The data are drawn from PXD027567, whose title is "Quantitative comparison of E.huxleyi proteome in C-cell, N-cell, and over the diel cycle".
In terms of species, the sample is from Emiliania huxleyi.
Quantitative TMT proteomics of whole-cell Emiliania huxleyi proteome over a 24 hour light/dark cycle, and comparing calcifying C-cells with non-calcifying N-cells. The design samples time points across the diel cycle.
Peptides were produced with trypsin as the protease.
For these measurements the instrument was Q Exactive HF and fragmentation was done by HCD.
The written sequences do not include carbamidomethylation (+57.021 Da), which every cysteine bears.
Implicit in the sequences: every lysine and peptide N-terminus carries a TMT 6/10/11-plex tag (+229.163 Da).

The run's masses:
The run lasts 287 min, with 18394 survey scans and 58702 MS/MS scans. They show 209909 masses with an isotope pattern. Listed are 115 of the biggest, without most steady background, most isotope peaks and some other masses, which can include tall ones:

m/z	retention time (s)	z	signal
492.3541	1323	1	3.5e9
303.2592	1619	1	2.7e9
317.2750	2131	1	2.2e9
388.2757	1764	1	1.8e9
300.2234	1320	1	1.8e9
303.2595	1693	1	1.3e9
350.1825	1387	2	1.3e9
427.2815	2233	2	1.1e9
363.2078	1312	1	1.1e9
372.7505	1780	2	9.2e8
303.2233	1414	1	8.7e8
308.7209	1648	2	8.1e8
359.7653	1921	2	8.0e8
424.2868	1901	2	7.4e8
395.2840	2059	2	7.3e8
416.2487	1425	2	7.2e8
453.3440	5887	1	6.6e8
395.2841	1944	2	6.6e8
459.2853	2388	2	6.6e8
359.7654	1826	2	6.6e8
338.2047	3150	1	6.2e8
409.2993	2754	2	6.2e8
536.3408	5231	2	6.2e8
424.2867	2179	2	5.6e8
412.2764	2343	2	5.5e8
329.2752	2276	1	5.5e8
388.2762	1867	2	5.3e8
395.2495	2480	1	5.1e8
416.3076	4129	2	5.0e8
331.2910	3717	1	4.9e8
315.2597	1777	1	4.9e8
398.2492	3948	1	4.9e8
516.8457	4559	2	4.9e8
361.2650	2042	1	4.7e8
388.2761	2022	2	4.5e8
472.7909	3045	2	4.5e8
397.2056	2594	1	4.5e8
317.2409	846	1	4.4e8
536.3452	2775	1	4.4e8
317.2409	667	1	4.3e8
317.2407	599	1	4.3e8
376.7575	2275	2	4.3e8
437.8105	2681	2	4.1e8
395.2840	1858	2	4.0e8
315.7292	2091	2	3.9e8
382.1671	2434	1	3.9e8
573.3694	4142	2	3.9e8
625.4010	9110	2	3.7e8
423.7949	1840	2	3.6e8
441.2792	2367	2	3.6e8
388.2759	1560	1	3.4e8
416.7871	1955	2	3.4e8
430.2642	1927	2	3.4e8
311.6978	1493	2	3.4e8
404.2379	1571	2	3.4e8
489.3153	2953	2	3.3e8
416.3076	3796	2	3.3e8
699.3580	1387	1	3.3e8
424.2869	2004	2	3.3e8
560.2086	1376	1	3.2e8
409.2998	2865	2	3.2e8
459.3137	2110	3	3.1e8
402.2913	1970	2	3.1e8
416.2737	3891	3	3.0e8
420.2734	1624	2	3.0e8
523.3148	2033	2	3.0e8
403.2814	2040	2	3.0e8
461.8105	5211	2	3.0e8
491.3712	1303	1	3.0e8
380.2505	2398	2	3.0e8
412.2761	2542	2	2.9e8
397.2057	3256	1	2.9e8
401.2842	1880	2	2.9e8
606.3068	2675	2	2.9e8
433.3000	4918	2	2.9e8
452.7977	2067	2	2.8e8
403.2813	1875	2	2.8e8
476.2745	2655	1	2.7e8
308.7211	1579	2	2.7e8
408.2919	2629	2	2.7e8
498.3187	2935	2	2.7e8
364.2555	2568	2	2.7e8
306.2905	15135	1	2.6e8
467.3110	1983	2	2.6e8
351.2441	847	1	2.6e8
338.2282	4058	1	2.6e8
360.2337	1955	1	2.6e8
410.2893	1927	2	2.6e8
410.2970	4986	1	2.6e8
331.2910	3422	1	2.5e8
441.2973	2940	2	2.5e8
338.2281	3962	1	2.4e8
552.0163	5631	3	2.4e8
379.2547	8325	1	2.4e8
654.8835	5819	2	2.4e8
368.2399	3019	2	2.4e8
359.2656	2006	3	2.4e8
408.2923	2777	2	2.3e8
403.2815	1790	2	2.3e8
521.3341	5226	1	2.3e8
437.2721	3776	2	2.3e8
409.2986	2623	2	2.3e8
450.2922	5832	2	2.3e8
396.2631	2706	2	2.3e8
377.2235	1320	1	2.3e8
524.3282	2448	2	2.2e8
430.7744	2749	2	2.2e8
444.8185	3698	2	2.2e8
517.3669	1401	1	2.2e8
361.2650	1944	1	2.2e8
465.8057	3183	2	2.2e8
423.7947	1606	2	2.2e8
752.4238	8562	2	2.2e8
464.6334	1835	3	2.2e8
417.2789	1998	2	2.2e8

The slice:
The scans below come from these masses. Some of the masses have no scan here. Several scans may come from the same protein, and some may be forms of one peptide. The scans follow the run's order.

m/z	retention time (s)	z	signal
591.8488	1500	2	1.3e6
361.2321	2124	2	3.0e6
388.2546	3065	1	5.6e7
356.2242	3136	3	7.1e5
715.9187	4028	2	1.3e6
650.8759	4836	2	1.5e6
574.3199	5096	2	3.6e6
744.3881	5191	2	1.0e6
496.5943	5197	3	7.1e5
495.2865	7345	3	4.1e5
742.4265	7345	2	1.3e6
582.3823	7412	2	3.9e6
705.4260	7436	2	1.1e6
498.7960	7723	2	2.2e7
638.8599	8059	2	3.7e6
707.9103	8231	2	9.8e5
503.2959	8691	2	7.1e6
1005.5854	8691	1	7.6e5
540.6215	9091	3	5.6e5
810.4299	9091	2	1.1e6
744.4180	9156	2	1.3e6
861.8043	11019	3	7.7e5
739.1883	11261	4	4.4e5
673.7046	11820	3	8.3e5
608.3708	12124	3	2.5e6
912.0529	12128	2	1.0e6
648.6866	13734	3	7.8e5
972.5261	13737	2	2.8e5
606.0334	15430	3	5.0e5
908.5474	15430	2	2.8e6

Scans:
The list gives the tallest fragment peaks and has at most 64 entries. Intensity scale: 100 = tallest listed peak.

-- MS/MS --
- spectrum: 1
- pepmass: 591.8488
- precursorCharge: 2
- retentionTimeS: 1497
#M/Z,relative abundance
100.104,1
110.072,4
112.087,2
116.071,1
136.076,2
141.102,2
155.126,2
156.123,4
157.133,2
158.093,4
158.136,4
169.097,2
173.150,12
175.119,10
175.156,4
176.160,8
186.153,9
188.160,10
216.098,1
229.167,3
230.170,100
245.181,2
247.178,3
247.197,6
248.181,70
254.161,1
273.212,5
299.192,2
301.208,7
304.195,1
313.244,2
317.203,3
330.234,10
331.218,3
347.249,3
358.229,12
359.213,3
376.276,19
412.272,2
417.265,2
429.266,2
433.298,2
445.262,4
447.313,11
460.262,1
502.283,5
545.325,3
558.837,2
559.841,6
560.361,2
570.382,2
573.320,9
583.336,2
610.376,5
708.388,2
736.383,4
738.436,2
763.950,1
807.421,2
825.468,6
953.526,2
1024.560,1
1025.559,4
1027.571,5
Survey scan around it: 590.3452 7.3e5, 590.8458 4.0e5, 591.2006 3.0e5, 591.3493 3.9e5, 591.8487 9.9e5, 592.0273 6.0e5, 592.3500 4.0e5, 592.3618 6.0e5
Marked peaks: 376.276 (y1 +K), 447.313 (y2 +A), 610.376 (y3 +Y), 738.436 (y5 +GA), 825.468 (y6 +S), 358.229 (b1 +Q), 445.262 (b2 +S), 502.283 (b3 +G), 573.320 (b4 +A), 736.383 (b5 +Y), 807.421 (b6 +A), 330.234 (a1), 417.265 (a2), 545.325 (a4), 708.388 (a5), 583.336 (prec-NH3^2), 216.098 (int SGA), 136.076 (imm(Y)), 230.170 (whole tag)
Proposed peptide: QSGAYAK (99%)
Source protein: PCI domain-containing protein (EMIHUDRAFT_457292, R1EJD8)

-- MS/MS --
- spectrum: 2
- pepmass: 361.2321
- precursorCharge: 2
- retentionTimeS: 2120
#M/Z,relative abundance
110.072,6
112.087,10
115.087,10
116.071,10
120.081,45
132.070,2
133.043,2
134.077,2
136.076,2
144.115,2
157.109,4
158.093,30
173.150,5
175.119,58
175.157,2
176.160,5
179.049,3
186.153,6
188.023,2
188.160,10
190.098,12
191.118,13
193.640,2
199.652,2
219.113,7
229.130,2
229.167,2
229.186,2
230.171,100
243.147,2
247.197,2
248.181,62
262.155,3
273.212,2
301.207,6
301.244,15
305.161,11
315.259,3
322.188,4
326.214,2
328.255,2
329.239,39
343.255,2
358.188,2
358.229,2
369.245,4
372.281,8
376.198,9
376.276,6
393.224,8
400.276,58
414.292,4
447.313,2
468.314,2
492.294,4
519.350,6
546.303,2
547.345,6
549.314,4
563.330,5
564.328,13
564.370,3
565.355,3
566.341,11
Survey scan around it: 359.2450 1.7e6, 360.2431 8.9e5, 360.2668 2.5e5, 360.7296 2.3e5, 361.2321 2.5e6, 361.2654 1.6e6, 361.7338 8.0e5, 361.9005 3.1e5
Marked peaks: no ion series assigned
Proposed peptide: none found

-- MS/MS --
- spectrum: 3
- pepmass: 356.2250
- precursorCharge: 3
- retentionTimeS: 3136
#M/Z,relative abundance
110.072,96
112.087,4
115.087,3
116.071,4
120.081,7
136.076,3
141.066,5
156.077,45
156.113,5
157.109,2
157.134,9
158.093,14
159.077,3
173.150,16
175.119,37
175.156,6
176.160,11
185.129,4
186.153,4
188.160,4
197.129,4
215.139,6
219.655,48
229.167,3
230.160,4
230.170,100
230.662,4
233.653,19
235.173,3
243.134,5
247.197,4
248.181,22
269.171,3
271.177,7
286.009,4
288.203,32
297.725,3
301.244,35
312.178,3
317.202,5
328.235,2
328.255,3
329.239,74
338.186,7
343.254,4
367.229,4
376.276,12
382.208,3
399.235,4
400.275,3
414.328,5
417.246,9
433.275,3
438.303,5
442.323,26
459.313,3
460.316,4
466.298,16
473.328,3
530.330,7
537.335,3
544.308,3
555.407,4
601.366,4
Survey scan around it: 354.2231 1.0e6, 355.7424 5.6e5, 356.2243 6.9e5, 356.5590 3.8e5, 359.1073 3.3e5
Marked peaks: 175.119 (y1 +R), 288.203 (y2 +L), 417.246 (y3 +E), 530.330 (y4 +L), 601.366 (y5 +A), 329.239 (b1 +V), 466.298 (b2 +H), 233.653 (b2^2), 537.335 (b3 +A), 269.171 (b3^2), 157.109 (y1-H2O), 158.093 (y1-NH3), 271.177 (y2-NH3), 399.235 (y3-H2O), 301.244 (a1), 438.303 (a2), 157.134 (int AL-CO), 185.129 (int AL), 215.139 (int LE-CO), 243.134 (int LE), 110.072 (imm(H)), 112.087 (imm(R-NH3)), 230.170 (whole tag)
Proposed peptide: VHALELR (99%)
Source protein: E3 ubiquitin protein ligase (EHUX00137_LOCUS13299, A0A7S3S3A2)

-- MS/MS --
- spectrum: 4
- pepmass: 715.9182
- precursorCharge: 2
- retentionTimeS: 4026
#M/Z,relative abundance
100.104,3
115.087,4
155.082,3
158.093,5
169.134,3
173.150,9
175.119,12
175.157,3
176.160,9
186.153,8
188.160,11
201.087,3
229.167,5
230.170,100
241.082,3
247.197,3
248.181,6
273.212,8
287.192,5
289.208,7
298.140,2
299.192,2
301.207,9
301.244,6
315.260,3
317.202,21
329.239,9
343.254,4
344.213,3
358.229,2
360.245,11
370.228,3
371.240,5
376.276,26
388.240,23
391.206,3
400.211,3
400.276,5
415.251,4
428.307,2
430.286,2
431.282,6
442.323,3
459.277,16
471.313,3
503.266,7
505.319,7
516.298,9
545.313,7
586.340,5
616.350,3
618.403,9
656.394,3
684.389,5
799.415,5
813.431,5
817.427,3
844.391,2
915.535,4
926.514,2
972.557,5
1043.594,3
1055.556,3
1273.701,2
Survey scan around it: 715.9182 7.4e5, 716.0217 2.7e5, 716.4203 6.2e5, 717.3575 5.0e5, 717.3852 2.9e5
Marked peaks: 376.276 (y1 +K), 505.319 (y2 +E), 618.403 (y3 +L), 915.535 (y6 +PAE), 972.557 (y7 +G), 1043.594 (y8 +A), 317.202 (b1 +S), 388.240 (b2 +A), 459.277 (b3 +A), 516.298 (b4 +G), 684.389 (b6 +PA), 813.431 (b7 +E), 926.514 (b8 +L), 1055.556 (b9 +E), 370.228 (b2-H2O), 289.208 (a1), 360.245 (a2), 431.282 (a3), 656.394 (a6), 298.140 (int PAE), 230.170 (whole tag)
Proposed peptide: SAAGPAELEK (99%)
Source protein: Uncharacterized protein (EMIHUDRAFT_212376, R1DSU8)

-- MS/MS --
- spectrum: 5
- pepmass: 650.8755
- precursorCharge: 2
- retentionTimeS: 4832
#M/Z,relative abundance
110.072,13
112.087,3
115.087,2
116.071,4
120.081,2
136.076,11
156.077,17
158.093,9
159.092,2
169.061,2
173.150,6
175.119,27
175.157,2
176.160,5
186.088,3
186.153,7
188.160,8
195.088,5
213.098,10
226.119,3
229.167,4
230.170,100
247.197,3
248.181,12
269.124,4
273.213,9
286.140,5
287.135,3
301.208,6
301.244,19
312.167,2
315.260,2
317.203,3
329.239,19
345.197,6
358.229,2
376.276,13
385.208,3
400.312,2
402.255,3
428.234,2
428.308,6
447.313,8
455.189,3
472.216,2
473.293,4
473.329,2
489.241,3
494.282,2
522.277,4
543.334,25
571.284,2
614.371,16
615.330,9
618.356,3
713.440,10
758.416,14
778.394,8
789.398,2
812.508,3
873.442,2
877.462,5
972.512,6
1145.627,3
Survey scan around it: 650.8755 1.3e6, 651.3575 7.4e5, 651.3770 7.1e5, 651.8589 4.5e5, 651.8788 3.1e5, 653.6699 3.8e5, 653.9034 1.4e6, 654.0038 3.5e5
Marked peaks: 175.119 (y1 +R), 489.241 (y4 +GQE), 758.416 (y7 +AVV), 873.442 (y8 +D), 972.512 (y9 +V), 329.239 (b1 +V), 428.308 (b2 +V), 543.334 (b3 +D), 614.371 (b4 +A), 713.440 (b5 +V), 812.508 (b6 +V), 158.093 (y1-NH3), 287.135 (y2-NH3), 472.216 (y4-NH3), 571.284 (y5-NH3), 301.244 (a1), 400.312 (a2), 286.140 (int VDA), 385.208 (int VDAV), 112.087 (imm(R-NH3)), 230.170 (whole tag)
Proposed peptide: VVDAVVGQER (99%)
Source protein: Uncharacterized protein (EHUX00137_LOCUS27560, A0A7S3SWN0)

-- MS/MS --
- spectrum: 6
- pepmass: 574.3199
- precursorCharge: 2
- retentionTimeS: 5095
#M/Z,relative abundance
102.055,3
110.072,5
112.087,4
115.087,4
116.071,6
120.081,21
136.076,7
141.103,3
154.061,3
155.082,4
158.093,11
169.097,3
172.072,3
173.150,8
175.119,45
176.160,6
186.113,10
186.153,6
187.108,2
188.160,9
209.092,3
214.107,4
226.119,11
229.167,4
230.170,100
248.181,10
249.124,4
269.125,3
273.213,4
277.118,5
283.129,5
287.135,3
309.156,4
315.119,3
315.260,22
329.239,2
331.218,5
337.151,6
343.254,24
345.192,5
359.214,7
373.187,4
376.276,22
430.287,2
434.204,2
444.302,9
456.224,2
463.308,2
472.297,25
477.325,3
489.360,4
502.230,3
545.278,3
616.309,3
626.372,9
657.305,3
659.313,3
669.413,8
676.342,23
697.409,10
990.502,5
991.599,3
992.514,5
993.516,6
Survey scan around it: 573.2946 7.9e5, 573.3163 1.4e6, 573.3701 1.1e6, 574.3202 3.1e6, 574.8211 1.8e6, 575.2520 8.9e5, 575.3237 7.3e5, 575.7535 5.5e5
Marked peaks: 175.119 (y1 +R), 676.342 (y6), 343.254 (b1 +L), 472.297 (b2 +E), 626.372 (b4 +PG), 697.409 (b5 +A), 158.093 (y1-NH3), 287.135 (y2-NH3), 434.204 (y3-NH3), 659.313 (y6-NH3), 315.260 (a1), 444.302 (a2), 669.413 (a5), 226.119 (int PGA), 373.187 (int PGAF), 502.230 (int PGAFE), 102.055 (imm(E)), 112.087 (imm(R-NH3)), 120.081 (imm(F)), 230.170 (whole tag)
Proposed peptide: LEPGAFER (98%)
Source protein: Ketopantoate reductase C-terminal domain-containing protein (EHUX00137_LOCUS601, R1G2T3)

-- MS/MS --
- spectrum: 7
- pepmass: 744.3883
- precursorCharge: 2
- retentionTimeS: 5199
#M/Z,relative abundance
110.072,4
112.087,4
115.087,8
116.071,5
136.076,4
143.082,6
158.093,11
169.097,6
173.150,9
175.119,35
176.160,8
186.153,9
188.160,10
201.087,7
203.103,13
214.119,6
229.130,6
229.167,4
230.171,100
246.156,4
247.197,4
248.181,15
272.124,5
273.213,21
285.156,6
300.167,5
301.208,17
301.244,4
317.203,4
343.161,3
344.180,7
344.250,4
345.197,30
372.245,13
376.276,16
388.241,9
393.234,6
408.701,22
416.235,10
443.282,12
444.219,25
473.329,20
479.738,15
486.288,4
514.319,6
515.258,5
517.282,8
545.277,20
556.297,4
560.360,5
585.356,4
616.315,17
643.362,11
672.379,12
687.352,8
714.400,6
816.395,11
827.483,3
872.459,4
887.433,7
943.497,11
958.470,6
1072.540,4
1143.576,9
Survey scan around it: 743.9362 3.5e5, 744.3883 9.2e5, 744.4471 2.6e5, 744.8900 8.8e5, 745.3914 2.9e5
Marked peaks: 175.119 (y1 +R), 246.156 (y2 +A), 672.379 (y8), 872.459 (y10 +AE), 943.497 (y11 +A), 1072.540 (y12 +E), 1143.576 (y13 +A), 345.197 (b1 +D), 416.235 (b2 +A), 545.277 (b3 +E), 616.315 (b4 +A), 687.352 (b5 +A), 816.395 (b6 +E), 887.433 (b7 +A), 958.470 (b8 +A), 158.093 (y1-NH3), 229.130 (y2-NH3), 300.167 (y3-NH3), 317.203 (a1), 388.241 (a2), 517.282 (a3), 214.119 (int AAA), 272.124 (int AEA), 285.156 (int AAAA), 343.161 (int AEAA), 112.087 (imm(R-NH3)), 230.171 (whole tag)
Proposed peptide: DAEAAEAAAAAAAR (99%)
Source protein: L-threonine 3-dehydrogenase, mitochondrial (EMIHUDRAFT_368415, R1EH92)

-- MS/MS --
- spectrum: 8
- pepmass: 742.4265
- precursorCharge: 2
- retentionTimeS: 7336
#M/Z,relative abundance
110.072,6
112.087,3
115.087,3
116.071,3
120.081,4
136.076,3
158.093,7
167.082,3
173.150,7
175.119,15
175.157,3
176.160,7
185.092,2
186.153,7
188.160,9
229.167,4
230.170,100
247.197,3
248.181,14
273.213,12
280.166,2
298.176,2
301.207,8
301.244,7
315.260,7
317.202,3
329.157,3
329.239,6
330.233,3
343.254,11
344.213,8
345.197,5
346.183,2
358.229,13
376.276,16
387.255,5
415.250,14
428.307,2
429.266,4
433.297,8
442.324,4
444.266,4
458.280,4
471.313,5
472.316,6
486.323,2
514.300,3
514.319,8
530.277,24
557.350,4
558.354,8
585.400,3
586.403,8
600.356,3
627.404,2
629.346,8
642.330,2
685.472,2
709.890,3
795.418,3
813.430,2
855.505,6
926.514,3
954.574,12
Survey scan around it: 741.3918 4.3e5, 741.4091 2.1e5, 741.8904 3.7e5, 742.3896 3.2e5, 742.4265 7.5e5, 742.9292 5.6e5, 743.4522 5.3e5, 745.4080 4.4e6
Marked peaks: 175.119 (y1 +R), 346.183 (y4 +GGG), 855.505 (y9), 954.574 (y10 +V), 301.207 (b1 +A), 358.229 (b2 +G), 415.250 (b3 +G), 530.277 (b4 +D), 629.346 (b5 +V), 813.430 (b7 +PS), 926.514 (b8 +I), 158.093 (y1-NH3), 329.157 (y4-NH3), 795.418 (b7-H2O), 273.213 (a1), 330.233 (a2), 387.255 (a3), 280.166 (int PSI-H2O), 298.176 (int PSI), 112.087 (imm(R-NH3)), 230.170 (whole tag)
Proposed peptide: AGGDVPSIIVGGGR (99%)
Source protein: Ketopantoate reductase C-terminal domain-containing protein (EHUX00137_LOCUS601, R1G2T3)

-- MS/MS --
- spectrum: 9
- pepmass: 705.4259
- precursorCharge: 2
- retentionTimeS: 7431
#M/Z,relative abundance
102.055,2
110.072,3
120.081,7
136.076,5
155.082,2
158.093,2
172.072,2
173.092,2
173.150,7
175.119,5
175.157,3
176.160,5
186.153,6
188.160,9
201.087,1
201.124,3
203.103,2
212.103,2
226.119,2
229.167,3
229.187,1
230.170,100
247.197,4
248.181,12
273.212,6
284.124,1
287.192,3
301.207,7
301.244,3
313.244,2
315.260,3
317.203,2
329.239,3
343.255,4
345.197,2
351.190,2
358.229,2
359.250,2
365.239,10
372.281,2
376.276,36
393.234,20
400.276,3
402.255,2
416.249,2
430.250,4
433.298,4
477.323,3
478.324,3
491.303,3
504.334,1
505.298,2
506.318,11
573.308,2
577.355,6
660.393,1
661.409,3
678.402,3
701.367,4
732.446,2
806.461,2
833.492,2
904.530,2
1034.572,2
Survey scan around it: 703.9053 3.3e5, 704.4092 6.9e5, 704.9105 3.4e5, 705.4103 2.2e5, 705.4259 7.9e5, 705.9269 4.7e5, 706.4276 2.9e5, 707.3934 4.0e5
Marked peaks: 376.276 (y1 +K), 491.303 (y2 +D), 661.409 (y4 +GL), 732.446 (y5 +A), 833.492 (y6 +T), 904.530 (y7 +A), 393.234 (b1 +Y), 506.318 (b2 +L), 577.355 (b3 +A), 678.402 (b4 +T), 806.461 (b6 +AG), 1034.572 (b8 +LD), 359.250 (y1-NH3), 660.393 (b4-H2O), 365.239 (a1), 478.324 (a2), 136.076 (imm(Y)), 230.170 (whole tag)
Proposed peptide: YLATAGLDK (99%)
Source protein: Uncharacterized protein (EMIHUDRAFT_450890, R1EJI9)

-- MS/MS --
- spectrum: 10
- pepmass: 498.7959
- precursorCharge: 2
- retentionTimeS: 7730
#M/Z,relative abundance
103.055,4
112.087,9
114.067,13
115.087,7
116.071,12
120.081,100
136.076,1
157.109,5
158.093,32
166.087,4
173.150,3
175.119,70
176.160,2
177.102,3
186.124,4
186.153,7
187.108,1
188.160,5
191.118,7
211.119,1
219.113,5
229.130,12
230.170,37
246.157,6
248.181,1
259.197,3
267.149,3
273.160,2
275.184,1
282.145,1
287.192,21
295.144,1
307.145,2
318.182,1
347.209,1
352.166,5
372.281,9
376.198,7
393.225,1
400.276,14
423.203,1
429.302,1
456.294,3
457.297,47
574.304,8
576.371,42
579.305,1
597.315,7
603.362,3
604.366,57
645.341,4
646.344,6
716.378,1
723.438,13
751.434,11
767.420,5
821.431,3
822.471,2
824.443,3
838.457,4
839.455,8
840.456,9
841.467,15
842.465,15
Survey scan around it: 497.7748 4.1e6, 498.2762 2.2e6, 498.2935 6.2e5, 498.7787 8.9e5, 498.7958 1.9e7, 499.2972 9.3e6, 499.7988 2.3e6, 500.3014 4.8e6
Marked peaks: 175.119 (y1 +R), 246.157 (y2 +A), 393.225 (y3 +F), 597.315 (y5 +GF), 287.192 (b1 +G), 400.276 (b2 +L), 457.297 (b3 +G), 604.366 (b4 +F), 751.434 (b5 +F), 822.471 (b6 +A), 157.109 (y1-H2O), 158.093 (y1-NH3), 229.130 (y2-NH3), 376.198 (y3-NH3), 259.197 (a1), 372.281 (a2), 429.302 (a3), 576.371 (a4), 723.438 (a5), 191.118 (int FA-CO), 219.113 (int FA), 267.149 (int FF-CO), 295.144 (int FF), 318.182 (int LGF), 352.166 (int GFF), 423.203 (int GFFA), 112.087 (imm(R-NH3)), 120.081 (imm(F)), 230.170 (whole tag)
Proposed peptide: GLGFFAR (99%)
Source protein: ATP synthase subunit a, chloroplastic (atpI, H9LTK6)

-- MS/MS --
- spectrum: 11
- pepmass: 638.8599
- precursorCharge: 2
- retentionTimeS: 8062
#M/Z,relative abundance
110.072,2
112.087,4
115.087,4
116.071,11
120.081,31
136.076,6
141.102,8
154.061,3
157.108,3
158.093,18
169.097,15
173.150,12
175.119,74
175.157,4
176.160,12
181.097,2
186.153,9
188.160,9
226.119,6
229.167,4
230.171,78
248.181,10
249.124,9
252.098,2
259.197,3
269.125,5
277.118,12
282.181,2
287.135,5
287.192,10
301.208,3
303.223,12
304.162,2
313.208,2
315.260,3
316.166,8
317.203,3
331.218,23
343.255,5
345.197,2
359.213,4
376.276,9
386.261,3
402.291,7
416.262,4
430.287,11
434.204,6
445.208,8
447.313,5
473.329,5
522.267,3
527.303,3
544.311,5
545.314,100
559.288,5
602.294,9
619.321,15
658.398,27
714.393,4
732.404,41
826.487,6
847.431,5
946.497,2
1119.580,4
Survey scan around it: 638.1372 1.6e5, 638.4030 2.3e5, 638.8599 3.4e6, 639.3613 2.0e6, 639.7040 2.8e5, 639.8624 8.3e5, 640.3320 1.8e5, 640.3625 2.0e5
Marked peaks: 175.119 (y1 +R), 304.162 (y2 +E), 522.267 (y4 +AF), 619.321 (y5 +P), 732.404 (y6 +I), 847.431 (y7 +D), 946.497 (y8 +V), 331.218 (b1 +T), 430.287 (b2 +V), 545.314 (b3 +D), 658.398 (b4 +I), 826.487 (b6 +PA), 157.108 (y1-H2O), 158.093 (y1-NH3), 287.135 (y2-NH3), 434.204 (y3-NH3), 602.294 (y5-NH3), 714.393 (y6-H2O), 527.303 (b3-H2O), 303.223 (a1), 402.291 (a2), 141.102 (int PA-CO), 169.097 (int PA), 249.124 (int FE-CO), 277.118 (int FE), 282.181 (int IPA), 316.166 (int PAF), 445.208 (int PAFE), 112.087 (imm(R-NH3)), 120.081 (imm(F)), 230.171 (whole tag)
Proposed peptide: TVDIPAFER (99%)
Source protein: PCI domain-containing protein (EMIHUDRAFT_457292, R1EJD8)

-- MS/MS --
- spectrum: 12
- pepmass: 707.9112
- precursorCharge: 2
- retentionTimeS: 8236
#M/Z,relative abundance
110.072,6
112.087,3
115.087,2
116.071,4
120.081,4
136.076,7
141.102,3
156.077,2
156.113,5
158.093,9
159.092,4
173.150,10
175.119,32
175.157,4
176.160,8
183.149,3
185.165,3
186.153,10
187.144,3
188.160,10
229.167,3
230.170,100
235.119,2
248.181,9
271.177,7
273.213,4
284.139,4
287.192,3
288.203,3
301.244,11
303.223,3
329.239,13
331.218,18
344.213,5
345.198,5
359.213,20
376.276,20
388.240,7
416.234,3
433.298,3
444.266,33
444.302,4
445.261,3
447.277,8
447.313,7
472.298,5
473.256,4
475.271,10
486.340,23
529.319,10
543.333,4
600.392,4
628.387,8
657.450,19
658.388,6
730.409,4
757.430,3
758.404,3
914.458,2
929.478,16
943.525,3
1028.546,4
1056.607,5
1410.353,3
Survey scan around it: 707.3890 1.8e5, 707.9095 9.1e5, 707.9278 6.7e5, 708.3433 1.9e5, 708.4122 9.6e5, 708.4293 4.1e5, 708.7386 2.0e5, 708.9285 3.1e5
Marked peaks: 175.119 (y1 +R), 288.203 (y2 +L), 486.340 (y4 +VV), 658.388 (y6 +GD), 943.525 (y9 +GVE), 1056.607 (y10 +L), 359.213 (b1 +E), 472.298 (b2 +L), 529.319 (b3 +G), 628.387 (b4 +V), 757.430 (b5 +E), 929.478 (b7 +GD), 1028.546 (b8 +V), 158.093 (y1-NH3), 271.177 (y2-NH3), 331.218 (a1), 444.302 (a2), 600.392 (a4), 112.087 (imm(R-NH3)), 230.170 (whole tag)
Proposed peptide: ELGVEGDVVLR (99%)
Source protein: Ketopantoate reductase C-terminal domain-containing protein (EHUX00137_LOCUS601, R1G2T3)

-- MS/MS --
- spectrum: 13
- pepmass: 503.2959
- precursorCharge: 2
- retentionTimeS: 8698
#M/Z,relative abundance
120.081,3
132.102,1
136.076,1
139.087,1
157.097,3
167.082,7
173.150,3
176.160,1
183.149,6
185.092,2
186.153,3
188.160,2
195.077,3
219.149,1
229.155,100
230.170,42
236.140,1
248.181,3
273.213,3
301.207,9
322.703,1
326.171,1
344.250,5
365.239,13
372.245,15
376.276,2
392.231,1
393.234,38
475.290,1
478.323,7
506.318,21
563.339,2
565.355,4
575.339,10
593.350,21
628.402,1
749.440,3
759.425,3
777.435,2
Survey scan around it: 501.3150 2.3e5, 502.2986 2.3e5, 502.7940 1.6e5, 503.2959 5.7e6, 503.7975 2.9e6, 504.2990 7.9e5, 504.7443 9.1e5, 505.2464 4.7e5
Marked peaks: 132.102 (y1 +L), 229.155 (y2 +P), 393.234 (b1 +Y), 506.318 (b2 +I), 593.350 (b3 +S), 777.435 (b5 +PS), 575.339 (b3-H2O), 759.425 (b5-H2O), 365.239 (a1), 478.323 (a2), 565.355 (a3), 749.440 (a5), 157.097 (int SP-CO), 167.082 (int SP-H2O), 185.092 (int SP), 136.076 (imm(Y)), 230.170 (whole tag)
Proposed peptide: YISPSPL (90%)
Source protein: ATP synthase subunit a, chloroplastic (atpI, H9LTK6)

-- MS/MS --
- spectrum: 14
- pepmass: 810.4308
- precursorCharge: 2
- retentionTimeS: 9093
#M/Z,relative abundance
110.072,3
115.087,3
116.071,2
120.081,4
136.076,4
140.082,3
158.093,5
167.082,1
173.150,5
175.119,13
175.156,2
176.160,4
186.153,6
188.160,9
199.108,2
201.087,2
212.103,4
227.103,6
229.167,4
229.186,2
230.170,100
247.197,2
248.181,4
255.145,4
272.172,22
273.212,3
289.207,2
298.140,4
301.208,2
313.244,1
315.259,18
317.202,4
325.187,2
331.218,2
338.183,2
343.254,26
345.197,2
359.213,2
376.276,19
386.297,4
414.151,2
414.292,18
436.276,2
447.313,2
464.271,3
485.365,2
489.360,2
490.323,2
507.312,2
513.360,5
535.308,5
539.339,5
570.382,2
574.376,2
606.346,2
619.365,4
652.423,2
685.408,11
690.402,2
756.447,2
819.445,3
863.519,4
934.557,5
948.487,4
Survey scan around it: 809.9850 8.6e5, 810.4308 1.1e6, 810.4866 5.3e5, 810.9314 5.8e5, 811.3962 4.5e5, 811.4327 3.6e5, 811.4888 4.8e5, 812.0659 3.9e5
Marked peaks: 175.119 (y1 +R), 272.172 (y2 +P), 343.254 (b1 +I), 490.323 (b2 +F), 619.365 (b3 +E), 690.402 (b4 +A), 819.445 (b5 +E), 948.487 (b6 +E), 158.093 (y1-NH3), 255.145 (y2-NH3), 315.259 (a1), 298.140 (int AEP), 120.081 (imm(F)), 230.170 (whole tag)
Proposed peptide: IFEAEELSAEPR (95%)
Source protein: Uncharacterized protein (EMIHUDRAFT_450890, R1EJI9)

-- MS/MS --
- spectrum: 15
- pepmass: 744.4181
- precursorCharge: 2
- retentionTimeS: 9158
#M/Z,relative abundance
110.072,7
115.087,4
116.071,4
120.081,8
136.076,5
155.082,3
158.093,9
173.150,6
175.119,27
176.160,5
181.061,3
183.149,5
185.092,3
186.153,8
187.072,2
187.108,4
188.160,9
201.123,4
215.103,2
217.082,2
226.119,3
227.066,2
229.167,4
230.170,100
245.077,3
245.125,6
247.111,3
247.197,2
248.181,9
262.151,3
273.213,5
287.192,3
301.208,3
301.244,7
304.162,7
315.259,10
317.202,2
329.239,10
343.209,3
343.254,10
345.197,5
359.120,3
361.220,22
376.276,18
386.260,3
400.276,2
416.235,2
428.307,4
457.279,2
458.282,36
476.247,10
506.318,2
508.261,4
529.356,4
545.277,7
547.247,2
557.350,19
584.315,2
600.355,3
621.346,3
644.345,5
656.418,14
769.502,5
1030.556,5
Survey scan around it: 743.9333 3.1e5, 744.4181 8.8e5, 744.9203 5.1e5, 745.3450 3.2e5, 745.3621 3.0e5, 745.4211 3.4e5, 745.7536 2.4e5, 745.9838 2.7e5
Marked peaks: 175.119 (y1 +R), 262.151 (y2 +S), 361.220 (y3 +V), 476.247 (y4 +D), 1030.556 (y10), 343.254 (b1 +L), 458.282 (b2 +D), 557.350 (b3 +V), 656.418 (b4 +V), 769.502 (b5 +I), 158.093 (y1-NH3), 245.125 (y2-NH3), 343.209 (y3-H2O), 315.259 (a1), 529.356 (a3), 359.120 (int AGDD), 230.170 (whole tag)
Proposed peptide: LDVVIAGDDVSR (99%)
Source protein: Uncharacterized protein (EHUX00137_LOCUS27560, A0A7S3SWN0)

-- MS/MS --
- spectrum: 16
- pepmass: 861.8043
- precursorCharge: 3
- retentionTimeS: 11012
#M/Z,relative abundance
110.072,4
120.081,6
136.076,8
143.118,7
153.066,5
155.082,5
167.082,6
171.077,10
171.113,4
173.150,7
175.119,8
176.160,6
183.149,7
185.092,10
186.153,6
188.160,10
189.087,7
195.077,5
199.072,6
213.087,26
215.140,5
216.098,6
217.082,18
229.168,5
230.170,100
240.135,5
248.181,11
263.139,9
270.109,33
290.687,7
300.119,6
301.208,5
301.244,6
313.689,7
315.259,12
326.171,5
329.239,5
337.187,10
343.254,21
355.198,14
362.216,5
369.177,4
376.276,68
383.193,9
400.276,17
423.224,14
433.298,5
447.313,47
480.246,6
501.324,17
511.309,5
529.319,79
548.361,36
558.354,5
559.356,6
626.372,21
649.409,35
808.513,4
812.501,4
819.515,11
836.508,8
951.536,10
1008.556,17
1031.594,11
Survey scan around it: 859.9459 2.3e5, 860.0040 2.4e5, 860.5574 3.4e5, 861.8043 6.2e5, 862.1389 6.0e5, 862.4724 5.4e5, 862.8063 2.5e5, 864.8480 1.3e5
Marked peaks: 376.276 (y1 +K), 447.313 (y2 +A), 548.361 (y3 +T), 649.409 (y4 +T), 819.515 (y6 +GL), 1031.594 (y8 +PD), 343.254 (b1 +L), 400.276 (b2 +G), 529.319 (b3 +E), 626.372 (b4 +P), 836.508 (b6 +PI), 951.536 (b7 +D), 1008.556 (b8 +G), 511.309 (b3-H2O), 315.259 (a1), 501.324 (a3), 808.513 (a6), 143.118 (int GI-CO), 171.113 (int GI), 185.092 (int PD-CO), 189.087 (int TD-CO), 199.072 (int TD-H2O), 213.087 (int PD), 215.140 (int IT), 216.098 (int TN), 217.082 (int TD), 270.109 (int PDG), 326.171 (int PID), 383.193 (int PIDG), 423.224 (int PPID), 480.246 (int PPIDG), 230.170 (whole tag)
Proposed peptide: LGEPPIDGITDTNPDGLTTAK (99%)
Source protein: Ketopantoate reductase C-terminal domain-containing protein (EHUX00137_LOCUS601, R1G2T3)

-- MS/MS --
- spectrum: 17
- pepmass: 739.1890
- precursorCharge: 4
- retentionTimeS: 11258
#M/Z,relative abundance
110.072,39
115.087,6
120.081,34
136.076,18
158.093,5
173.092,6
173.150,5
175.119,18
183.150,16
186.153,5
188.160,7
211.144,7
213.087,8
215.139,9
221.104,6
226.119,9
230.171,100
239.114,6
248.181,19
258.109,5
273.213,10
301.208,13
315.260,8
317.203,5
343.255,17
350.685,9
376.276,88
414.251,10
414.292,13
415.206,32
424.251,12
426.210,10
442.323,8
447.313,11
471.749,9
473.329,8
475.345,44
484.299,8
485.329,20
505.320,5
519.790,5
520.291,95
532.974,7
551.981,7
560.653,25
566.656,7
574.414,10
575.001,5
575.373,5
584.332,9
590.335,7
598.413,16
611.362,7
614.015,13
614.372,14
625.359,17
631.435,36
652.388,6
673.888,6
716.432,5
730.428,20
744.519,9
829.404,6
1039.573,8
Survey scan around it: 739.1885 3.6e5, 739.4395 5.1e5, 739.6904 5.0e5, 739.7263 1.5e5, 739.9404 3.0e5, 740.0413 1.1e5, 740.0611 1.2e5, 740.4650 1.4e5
Marked peaks: 376.276 (y1 +K), 475.345 (y2 +V), 574.414 (y3 +V), 631.435 (y4 +G), 744.519 (y5 +L), 301.208 (b1 +A), 414.292 (b2 +L), 485.329 (b3 +A), 614.372 (b4 +E), 414.251 (b6^2 +GR), 1039.573 (b8 +PD), 520.291 (b8^2), 625.359 (b10^2 +PL), 673.888 (b11^2 +P), 730.428 (b12^2 +L), 532.974 (b13^3 +H), 566.656 (b14^3 +T), 590.335 (b15^3 +A), 614.015 (b16^3 +A), 273.213 (a1), 173.092 (int TA), 183.150 (int PL-CO), 211.144 (int PL), 213.087 (int PD), 221.104 (int HT-H2O), 239.114 (int HT), 258.109 (int QE), 426.210 (int GRPD), 110.072 (imm(H)), 230.171 (whole tag)
Proposed peptide: ALAEGRPDPLPLHTAALQELGVVK (99%)
Source protein: Ketopantoate reductase C-terminal domain-containing protein (EHUX00137_LOCUS601, R1G2T3)

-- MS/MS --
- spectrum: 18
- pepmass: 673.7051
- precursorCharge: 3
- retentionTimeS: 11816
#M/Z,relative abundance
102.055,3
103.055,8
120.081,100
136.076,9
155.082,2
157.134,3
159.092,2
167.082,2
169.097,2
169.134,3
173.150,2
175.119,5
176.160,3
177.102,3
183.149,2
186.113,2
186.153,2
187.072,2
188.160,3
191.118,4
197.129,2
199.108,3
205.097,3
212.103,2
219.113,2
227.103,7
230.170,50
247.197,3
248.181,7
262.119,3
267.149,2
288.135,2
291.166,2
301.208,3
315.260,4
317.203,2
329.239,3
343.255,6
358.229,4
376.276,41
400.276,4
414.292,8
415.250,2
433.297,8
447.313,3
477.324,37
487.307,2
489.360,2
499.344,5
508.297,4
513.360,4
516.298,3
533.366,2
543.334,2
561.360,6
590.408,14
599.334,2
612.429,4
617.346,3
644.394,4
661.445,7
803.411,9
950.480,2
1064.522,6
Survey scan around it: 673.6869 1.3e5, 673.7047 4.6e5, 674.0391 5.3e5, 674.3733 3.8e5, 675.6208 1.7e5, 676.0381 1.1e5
Marked peaks: 376.276 (y1 +K), 477.324 (y2 +T), 590.408 (y3 +I), 661.445 (y4 +A), 358.229 (b1 +Q), 415.250 (b2 +G), 516.298 (b3 +T), 617.346 (b4 +T), 803.411 (b6 +GE), 950.480 (b7 +F), 1064.522 (b9 +GG), 599.334 (b4-H2O), 177.102 (int FG-CO), 187.072 (int GE), 191.118 (int FA-CO), 205.097 (int FG), 219.113 (int FA), 262.119 (int FGG), 102.055 (imm(E)), 120.081 (imm(F)), 230.170 (whole tag)
Proposed peptide: QGTTGEFGGFFAITK (99%)
Source protein: Uncharacterized protein (EMIHUDRAFT_212376, R1DSU8)

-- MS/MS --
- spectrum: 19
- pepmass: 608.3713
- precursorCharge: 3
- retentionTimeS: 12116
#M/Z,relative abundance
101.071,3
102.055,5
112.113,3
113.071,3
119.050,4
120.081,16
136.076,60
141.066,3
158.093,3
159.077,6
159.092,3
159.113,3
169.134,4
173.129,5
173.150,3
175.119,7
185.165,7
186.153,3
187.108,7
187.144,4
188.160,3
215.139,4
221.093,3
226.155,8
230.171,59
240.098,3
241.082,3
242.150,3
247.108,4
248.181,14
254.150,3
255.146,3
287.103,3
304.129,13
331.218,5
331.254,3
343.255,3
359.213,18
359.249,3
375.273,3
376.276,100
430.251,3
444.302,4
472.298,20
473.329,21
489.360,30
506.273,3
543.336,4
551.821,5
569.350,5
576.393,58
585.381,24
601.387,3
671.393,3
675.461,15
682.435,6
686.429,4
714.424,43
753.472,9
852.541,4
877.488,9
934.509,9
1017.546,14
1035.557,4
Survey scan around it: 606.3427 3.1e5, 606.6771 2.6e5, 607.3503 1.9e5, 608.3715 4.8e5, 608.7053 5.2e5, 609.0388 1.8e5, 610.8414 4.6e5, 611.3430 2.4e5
Marked peaks: 376.276 (y1 +K), 489.360 (y2 +I), 576.393 (y3 +S), 675.461 (y4 +V), 359.213 (b1 +E), 472.298 (b2 +I), 585.381 (b3 +L), 714.424 (b4 +E), 877.488 (b5 +Y), 934.509 (b6 +G), 1035.557 (b7 +T), 359.249 (y1-NH3), 1017.546 (b7-H2O), 331.218 (a1), 444.302 (a2), 686.429 (a4), 141.066 (int GT-H2O), 159.077 (int GT), 159.113 (int VS-CO), 187.108 (int VS), 187.144 (int TL-CO), 215.139 (int TL), 221.093 (int YG), 102.055 (imm(E)), 136.076 (imm(Y)), 230.171 (whole tag)
Proposed peptide: EILEYGTLVSIK (99%)
Source protein: PCI domain-containing protein (EMIHUDRAFT_457292, R1EJD8)

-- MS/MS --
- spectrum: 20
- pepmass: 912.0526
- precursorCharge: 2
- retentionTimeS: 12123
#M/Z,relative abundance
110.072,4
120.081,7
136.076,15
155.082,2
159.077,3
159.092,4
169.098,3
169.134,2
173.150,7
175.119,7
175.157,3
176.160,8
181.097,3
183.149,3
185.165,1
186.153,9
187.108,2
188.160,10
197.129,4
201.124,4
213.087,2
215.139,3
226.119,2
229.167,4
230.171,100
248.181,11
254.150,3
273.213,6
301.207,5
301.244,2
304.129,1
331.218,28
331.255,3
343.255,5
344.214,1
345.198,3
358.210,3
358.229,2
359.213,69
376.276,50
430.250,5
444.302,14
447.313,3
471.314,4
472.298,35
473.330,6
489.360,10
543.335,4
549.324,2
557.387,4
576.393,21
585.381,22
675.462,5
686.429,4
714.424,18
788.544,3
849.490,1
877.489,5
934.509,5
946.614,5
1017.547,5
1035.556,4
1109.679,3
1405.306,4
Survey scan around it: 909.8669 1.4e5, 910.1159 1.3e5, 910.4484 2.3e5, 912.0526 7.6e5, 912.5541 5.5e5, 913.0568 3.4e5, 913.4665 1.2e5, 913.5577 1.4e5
Same neutral mass as scan 19, at another charge and at about the same time. Shared peaks include that scan's b4, b5, b6, b7, y1, y2, y3 and y4.
Marked peaks: 376.276 (y1 +K), 489.360 (y2 +I), 576.393 (y3 +S), 675.462 (y4 +V), 788.544 (y5 +L), 946.614 (y7 +GT), 1109.679 (y8 +Y), 359.213 (b1 +E), 472.298 (b2 +I), 585.381 (b3 +L), 714.424 (b4 +E), 877.489 (b5 +Y), 934.509 (b6 +G), 1035.556 (b7 +T), 1017.547 (b7-H2O), 331.218 (a1), 444.302 (a2), 557.387 (a3), 686.429 (a4), 849.490 (a5), 159.077 (int GT), 169.098 (int VS-H2O), 187.108 (int VS), 197.129 (int TL-H2O), 201.124 (int SI), 215.139 (int TL), 136.076 (imm(Y)), 230.171 (whole tag)
Proposed peptide: EILEYGTLVSIK (99%)
Source protein: PCI domain-containing protein (EMIHUDRAFT_457292, R1EJD8)

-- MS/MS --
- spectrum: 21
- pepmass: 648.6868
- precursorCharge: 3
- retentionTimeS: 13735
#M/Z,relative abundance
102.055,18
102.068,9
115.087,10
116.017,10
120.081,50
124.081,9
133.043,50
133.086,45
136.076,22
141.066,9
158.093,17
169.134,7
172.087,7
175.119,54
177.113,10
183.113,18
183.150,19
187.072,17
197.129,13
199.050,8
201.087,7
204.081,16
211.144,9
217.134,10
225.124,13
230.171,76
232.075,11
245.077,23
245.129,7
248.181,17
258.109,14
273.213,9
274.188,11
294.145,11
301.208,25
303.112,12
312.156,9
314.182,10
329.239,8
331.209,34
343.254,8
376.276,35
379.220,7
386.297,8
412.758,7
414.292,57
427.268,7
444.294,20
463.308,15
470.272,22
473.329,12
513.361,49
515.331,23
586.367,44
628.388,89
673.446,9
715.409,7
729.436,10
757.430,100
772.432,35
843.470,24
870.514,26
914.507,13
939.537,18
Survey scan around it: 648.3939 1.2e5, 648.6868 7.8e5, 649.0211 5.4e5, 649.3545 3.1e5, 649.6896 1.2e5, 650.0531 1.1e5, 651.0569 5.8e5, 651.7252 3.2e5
Marked peaks: 175.119 (y1 +R), 274.188 (y2 +V), 331.209 (y3 +G), 444.294 (y4 +L), 515.331 (y5 +A), 586.367 (y6 +A), 715.409 (y7 +E), 772.432 (y8 +G), 843.470 (y9 +A), 914.507 (y10 +A), 301.208 (b1 +A), 414.292 (b2 +L), 513.361 (b3 +V), 628.388 (b4 +D), 757.430 (b5 +E), 870.514 (b6 +L), 158.093 (y1-NH3), 314.182 (y3-NH3), 427.268 (y4-NH3), 273.213 (a1), 386.297 (a2), 729.436 (a5), 187.072 (int GE), 201.087 (int EA), 204.081 (int CA-CO), 232.075 (int CA), 245.077 (int DE), 258.109 (int AGE), 303.112 (int CAA), 102.055 (imm(E)), 133.043 (imm(C(cam))), 230.171 (whole tag)
Proposed peptide: ALVDELCAAGEAALGVR (99%)
Source protein: Ketopantoate reductase C-terminal domain-containing protein (EHUX00137_LOCUS601, R1G2T3)

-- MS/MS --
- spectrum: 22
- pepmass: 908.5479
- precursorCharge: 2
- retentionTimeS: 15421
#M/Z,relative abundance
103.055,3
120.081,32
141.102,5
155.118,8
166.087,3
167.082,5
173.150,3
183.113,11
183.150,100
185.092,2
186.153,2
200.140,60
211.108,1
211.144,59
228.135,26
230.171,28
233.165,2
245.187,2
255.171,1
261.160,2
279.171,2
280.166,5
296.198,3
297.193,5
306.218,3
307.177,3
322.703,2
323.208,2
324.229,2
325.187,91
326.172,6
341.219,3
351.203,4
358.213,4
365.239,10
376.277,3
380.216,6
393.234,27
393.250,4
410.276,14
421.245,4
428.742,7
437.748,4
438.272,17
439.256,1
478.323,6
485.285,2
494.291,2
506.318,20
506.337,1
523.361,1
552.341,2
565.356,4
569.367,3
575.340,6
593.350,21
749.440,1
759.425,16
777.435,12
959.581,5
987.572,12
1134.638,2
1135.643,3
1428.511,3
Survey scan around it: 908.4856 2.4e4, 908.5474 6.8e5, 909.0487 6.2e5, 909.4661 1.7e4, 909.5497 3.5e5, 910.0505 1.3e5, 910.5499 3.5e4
Relative to scan 13, the neutral mass is about 810.50 Da heavier. Shared peaks include that scan's b1, b2, b3 and b5.
Marked peaks: 245.187 (y2 +IL), 569.367 (y5 +PIN), 393.234 (b1 +Y), 506.318 (b2 +I), 593.350 (b3 +S), 777.435 (b5 +PS), 987.572 (b7 +PL), 1134.638 (b8 +F), 341.219 (y3-H2O), 552.341 (y5-NH3), 575.340 (b3-H2O), 759.425 (b5-H2O), 365.239 (a1), 478.323 (a2), 565.356 (a3), 749.440 (a5), 959.581 (a7), 324.229 (int LPI), 325.187 (int PIN), 358.213 (int PLF), 438.272 (int LPIN), 120.081 (imm(F)), 230.171 (whole tag), 1135.643 (b8 M+1)
Proposed peptide: YISPSPLFLPINIL (99%)
Source protein: ATP synthase subunit a, chloroplastic (atpI, H9LTK6)

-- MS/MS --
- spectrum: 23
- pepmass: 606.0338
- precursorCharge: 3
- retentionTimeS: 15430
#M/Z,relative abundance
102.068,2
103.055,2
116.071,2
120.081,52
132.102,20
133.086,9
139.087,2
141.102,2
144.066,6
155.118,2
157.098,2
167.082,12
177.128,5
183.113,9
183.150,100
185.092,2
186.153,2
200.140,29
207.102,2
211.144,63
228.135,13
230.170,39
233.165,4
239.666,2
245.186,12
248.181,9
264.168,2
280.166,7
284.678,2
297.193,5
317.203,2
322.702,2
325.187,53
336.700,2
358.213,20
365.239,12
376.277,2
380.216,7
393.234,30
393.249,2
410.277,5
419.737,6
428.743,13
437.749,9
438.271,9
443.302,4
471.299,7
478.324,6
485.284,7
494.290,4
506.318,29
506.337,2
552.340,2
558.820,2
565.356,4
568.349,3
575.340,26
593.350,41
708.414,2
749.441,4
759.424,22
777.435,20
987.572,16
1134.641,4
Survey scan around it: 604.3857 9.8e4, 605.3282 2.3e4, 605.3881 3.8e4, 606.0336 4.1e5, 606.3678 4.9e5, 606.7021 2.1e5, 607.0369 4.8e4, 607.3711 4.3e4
Same neutral mass as scan 22, in a different charge state and at about the same time. The peaks in common include scan 22's b1, b2, b3, b5, b7, b8 and y2.
Marked peaks: 132.102 (y1 +L), 245.186 (y2 +I), 393.234 (b1 +Y), 506.318 (b2 +I), 593.350 (b3 +S), 777.435 (b5 +PS), 987.572 (b7 +PL), 1134.641 (b8 +F), 552.340 (y5-NH3), 575.340 (b3-H2O), 759.424 (b5-H2O), 365.239 (a1), 478.324 (a2), 565.356 (a3), 749.441 (a5), 325.187 (int PIN), 358.213 (int PLF), 438.271 (int LPIN), 471.299 (int PLFL), 568.349 (int PLFLP), 120.081 (imm(F)), 230.170 (whole tag)
Proposed peptide: YISPSPLFLPINIL (99%)
Source protein: ATP synthase subunit a, chloroplastic (atpI, H9LTK6)

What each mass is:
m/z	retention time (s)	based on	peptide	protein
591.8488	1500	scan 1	QSGAYAK	PCI domain-containing protein (R1EJD8)
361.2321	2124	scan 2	unknown	-
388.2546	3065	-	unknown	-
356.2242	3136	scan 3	VHALELR	E3 ubiquitin protein ligase (A0A7S3S3A2)
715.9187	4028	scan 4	SAAGPAELEK	Uncharacterized protein (R1DSU8)
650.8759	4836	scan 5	VVDAVVGQER	Uncharacterized protein (A0A7S3SWN0)
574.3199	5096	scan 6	LEPGAFER	Ketopantoate reductase C-terminal domain-containing protein (R1G2T3)
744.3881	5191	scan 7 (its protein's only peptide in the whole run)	DAEAAEAAAAAAAR	L-threonine 3-dehydrogenase, mitochondrial (R1EH92) (rests on one peptide)
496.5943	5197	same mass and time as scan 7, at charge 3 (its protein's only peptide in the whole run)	DAEAAEAAAAAAAR	L-threonine 3-dehydrogenase, mitochondrial (R1EH92) (rests on one peptide)
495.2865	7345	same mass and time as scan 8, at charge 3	AGGDVPSIIVGGGR	Ketopantoate reductase C-terminal domain-containing protein (R1G2T3)
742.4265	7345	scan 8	AGGDVPSIIVGGGR	Ketopantoate reductase C-terminal domain-containing protein (R1G2T3)
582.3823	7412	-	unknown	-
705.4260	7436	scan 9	YLATAGLDK	Uncharacterized protein (R1EJI9)
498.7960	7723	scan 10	GLGFFAR	atpI
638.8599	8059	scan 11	TVDIPAFER	PCI domain-containing protein (R1EJD8)
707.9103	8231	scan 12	ELGVEGDVVLR	Ketopantoate reductase C-terminal domain-containing protein (R1G2T3)
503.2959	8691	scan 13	YISPSPL	atpI
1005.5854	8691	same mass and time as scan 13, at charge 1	YISPSPL	atpI
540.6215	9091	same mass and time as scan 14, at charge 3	IFEAEELSAEPR	Uncharacterized protein (R1EJI9)
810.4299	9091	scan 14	IFEAEELSAEPR	Uncharacterized protein (R1EJI9)
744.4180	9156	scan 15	LDVVIAGDDVSR	Uncharacterized protein (A0A7S3SWN0)
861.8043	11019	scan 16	LGEPPIDGITDTNPDGLTTAK	Ketopantoate reductase C-terminal domain-containing protein (R1G2T3)
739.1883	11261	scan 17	ALAEGRPDPLPLHTAALQELGVVK	Ketopantoate reductase C-terminal domain-containing protein (R1G2T3)
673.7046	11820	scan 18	QGTTGEFGGFFAITK	Uncharacterized protein (R1DSU8)
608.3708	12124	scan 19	EILEYGTLVSIK	PCI domain-containing protein (R1EJD8)
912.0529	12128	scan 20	EILEYGTLVSIK	PCI domain-containing protein (R1EJD8)
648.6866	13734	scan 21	ALVDELCAAGEAALGVR	Ketopantoate reductase C-terminal domain-containing protein (R1G2T3)
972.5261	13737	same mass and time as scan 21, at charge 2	ALVDELCAAGEAALGVR	Ketopantoate reductase C-terminal domain-containing protein (R1G2T3)
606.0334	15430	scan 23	YISPSPLFLPINIL	atpI
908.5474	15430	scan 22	YISPSPLFLPINIL	atpI

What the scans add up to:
- Scans 1, 11, 19 and 20: 3 peptides of PCI domain-containing protein (EMIHUDRAFT_457292, R1EJD8). These scans cover residues 93-113 and 195-201 of its 294 residues.
- Scans 4 and 18: 2 peptides of Uncharacterized protein (EMIHUDRAFT_212376, R1DSU8). These scans cover residues 44-53 and 190-204 of its 258 residues.
- Scans 5 and 15: 2 peptides of Uncharacterized protein (EHUX00137_LOCUS27560, A0A7S3SWN0). These scans cover residues 233-242 and 246-257 of its 353 residues.
- Scans 6, 8, 12, 16, 17 and 21: 6 peptides of Ketopantoate reductase C-terminal domain-containing protein (EHUX00137_LOCUS601, R1G2T3). These scans cover residues 2-15, 22-32, 102-122, 187-211 and 243-266 of its 271 residues.
- Scans 9 and 14: 2 peptides of Uncharacterized protein (EMIHUDRAFT_450890, R1EJI9). These scans cover residues 40-51 and 259-267 of its 676 residues.
- Scans 10, 13, 22 and 23: 3 peptides of ATP synthase subunit a, chloroplastic (atpI, H9LTK6). These scans cover residues 157-177 of its 244 residues.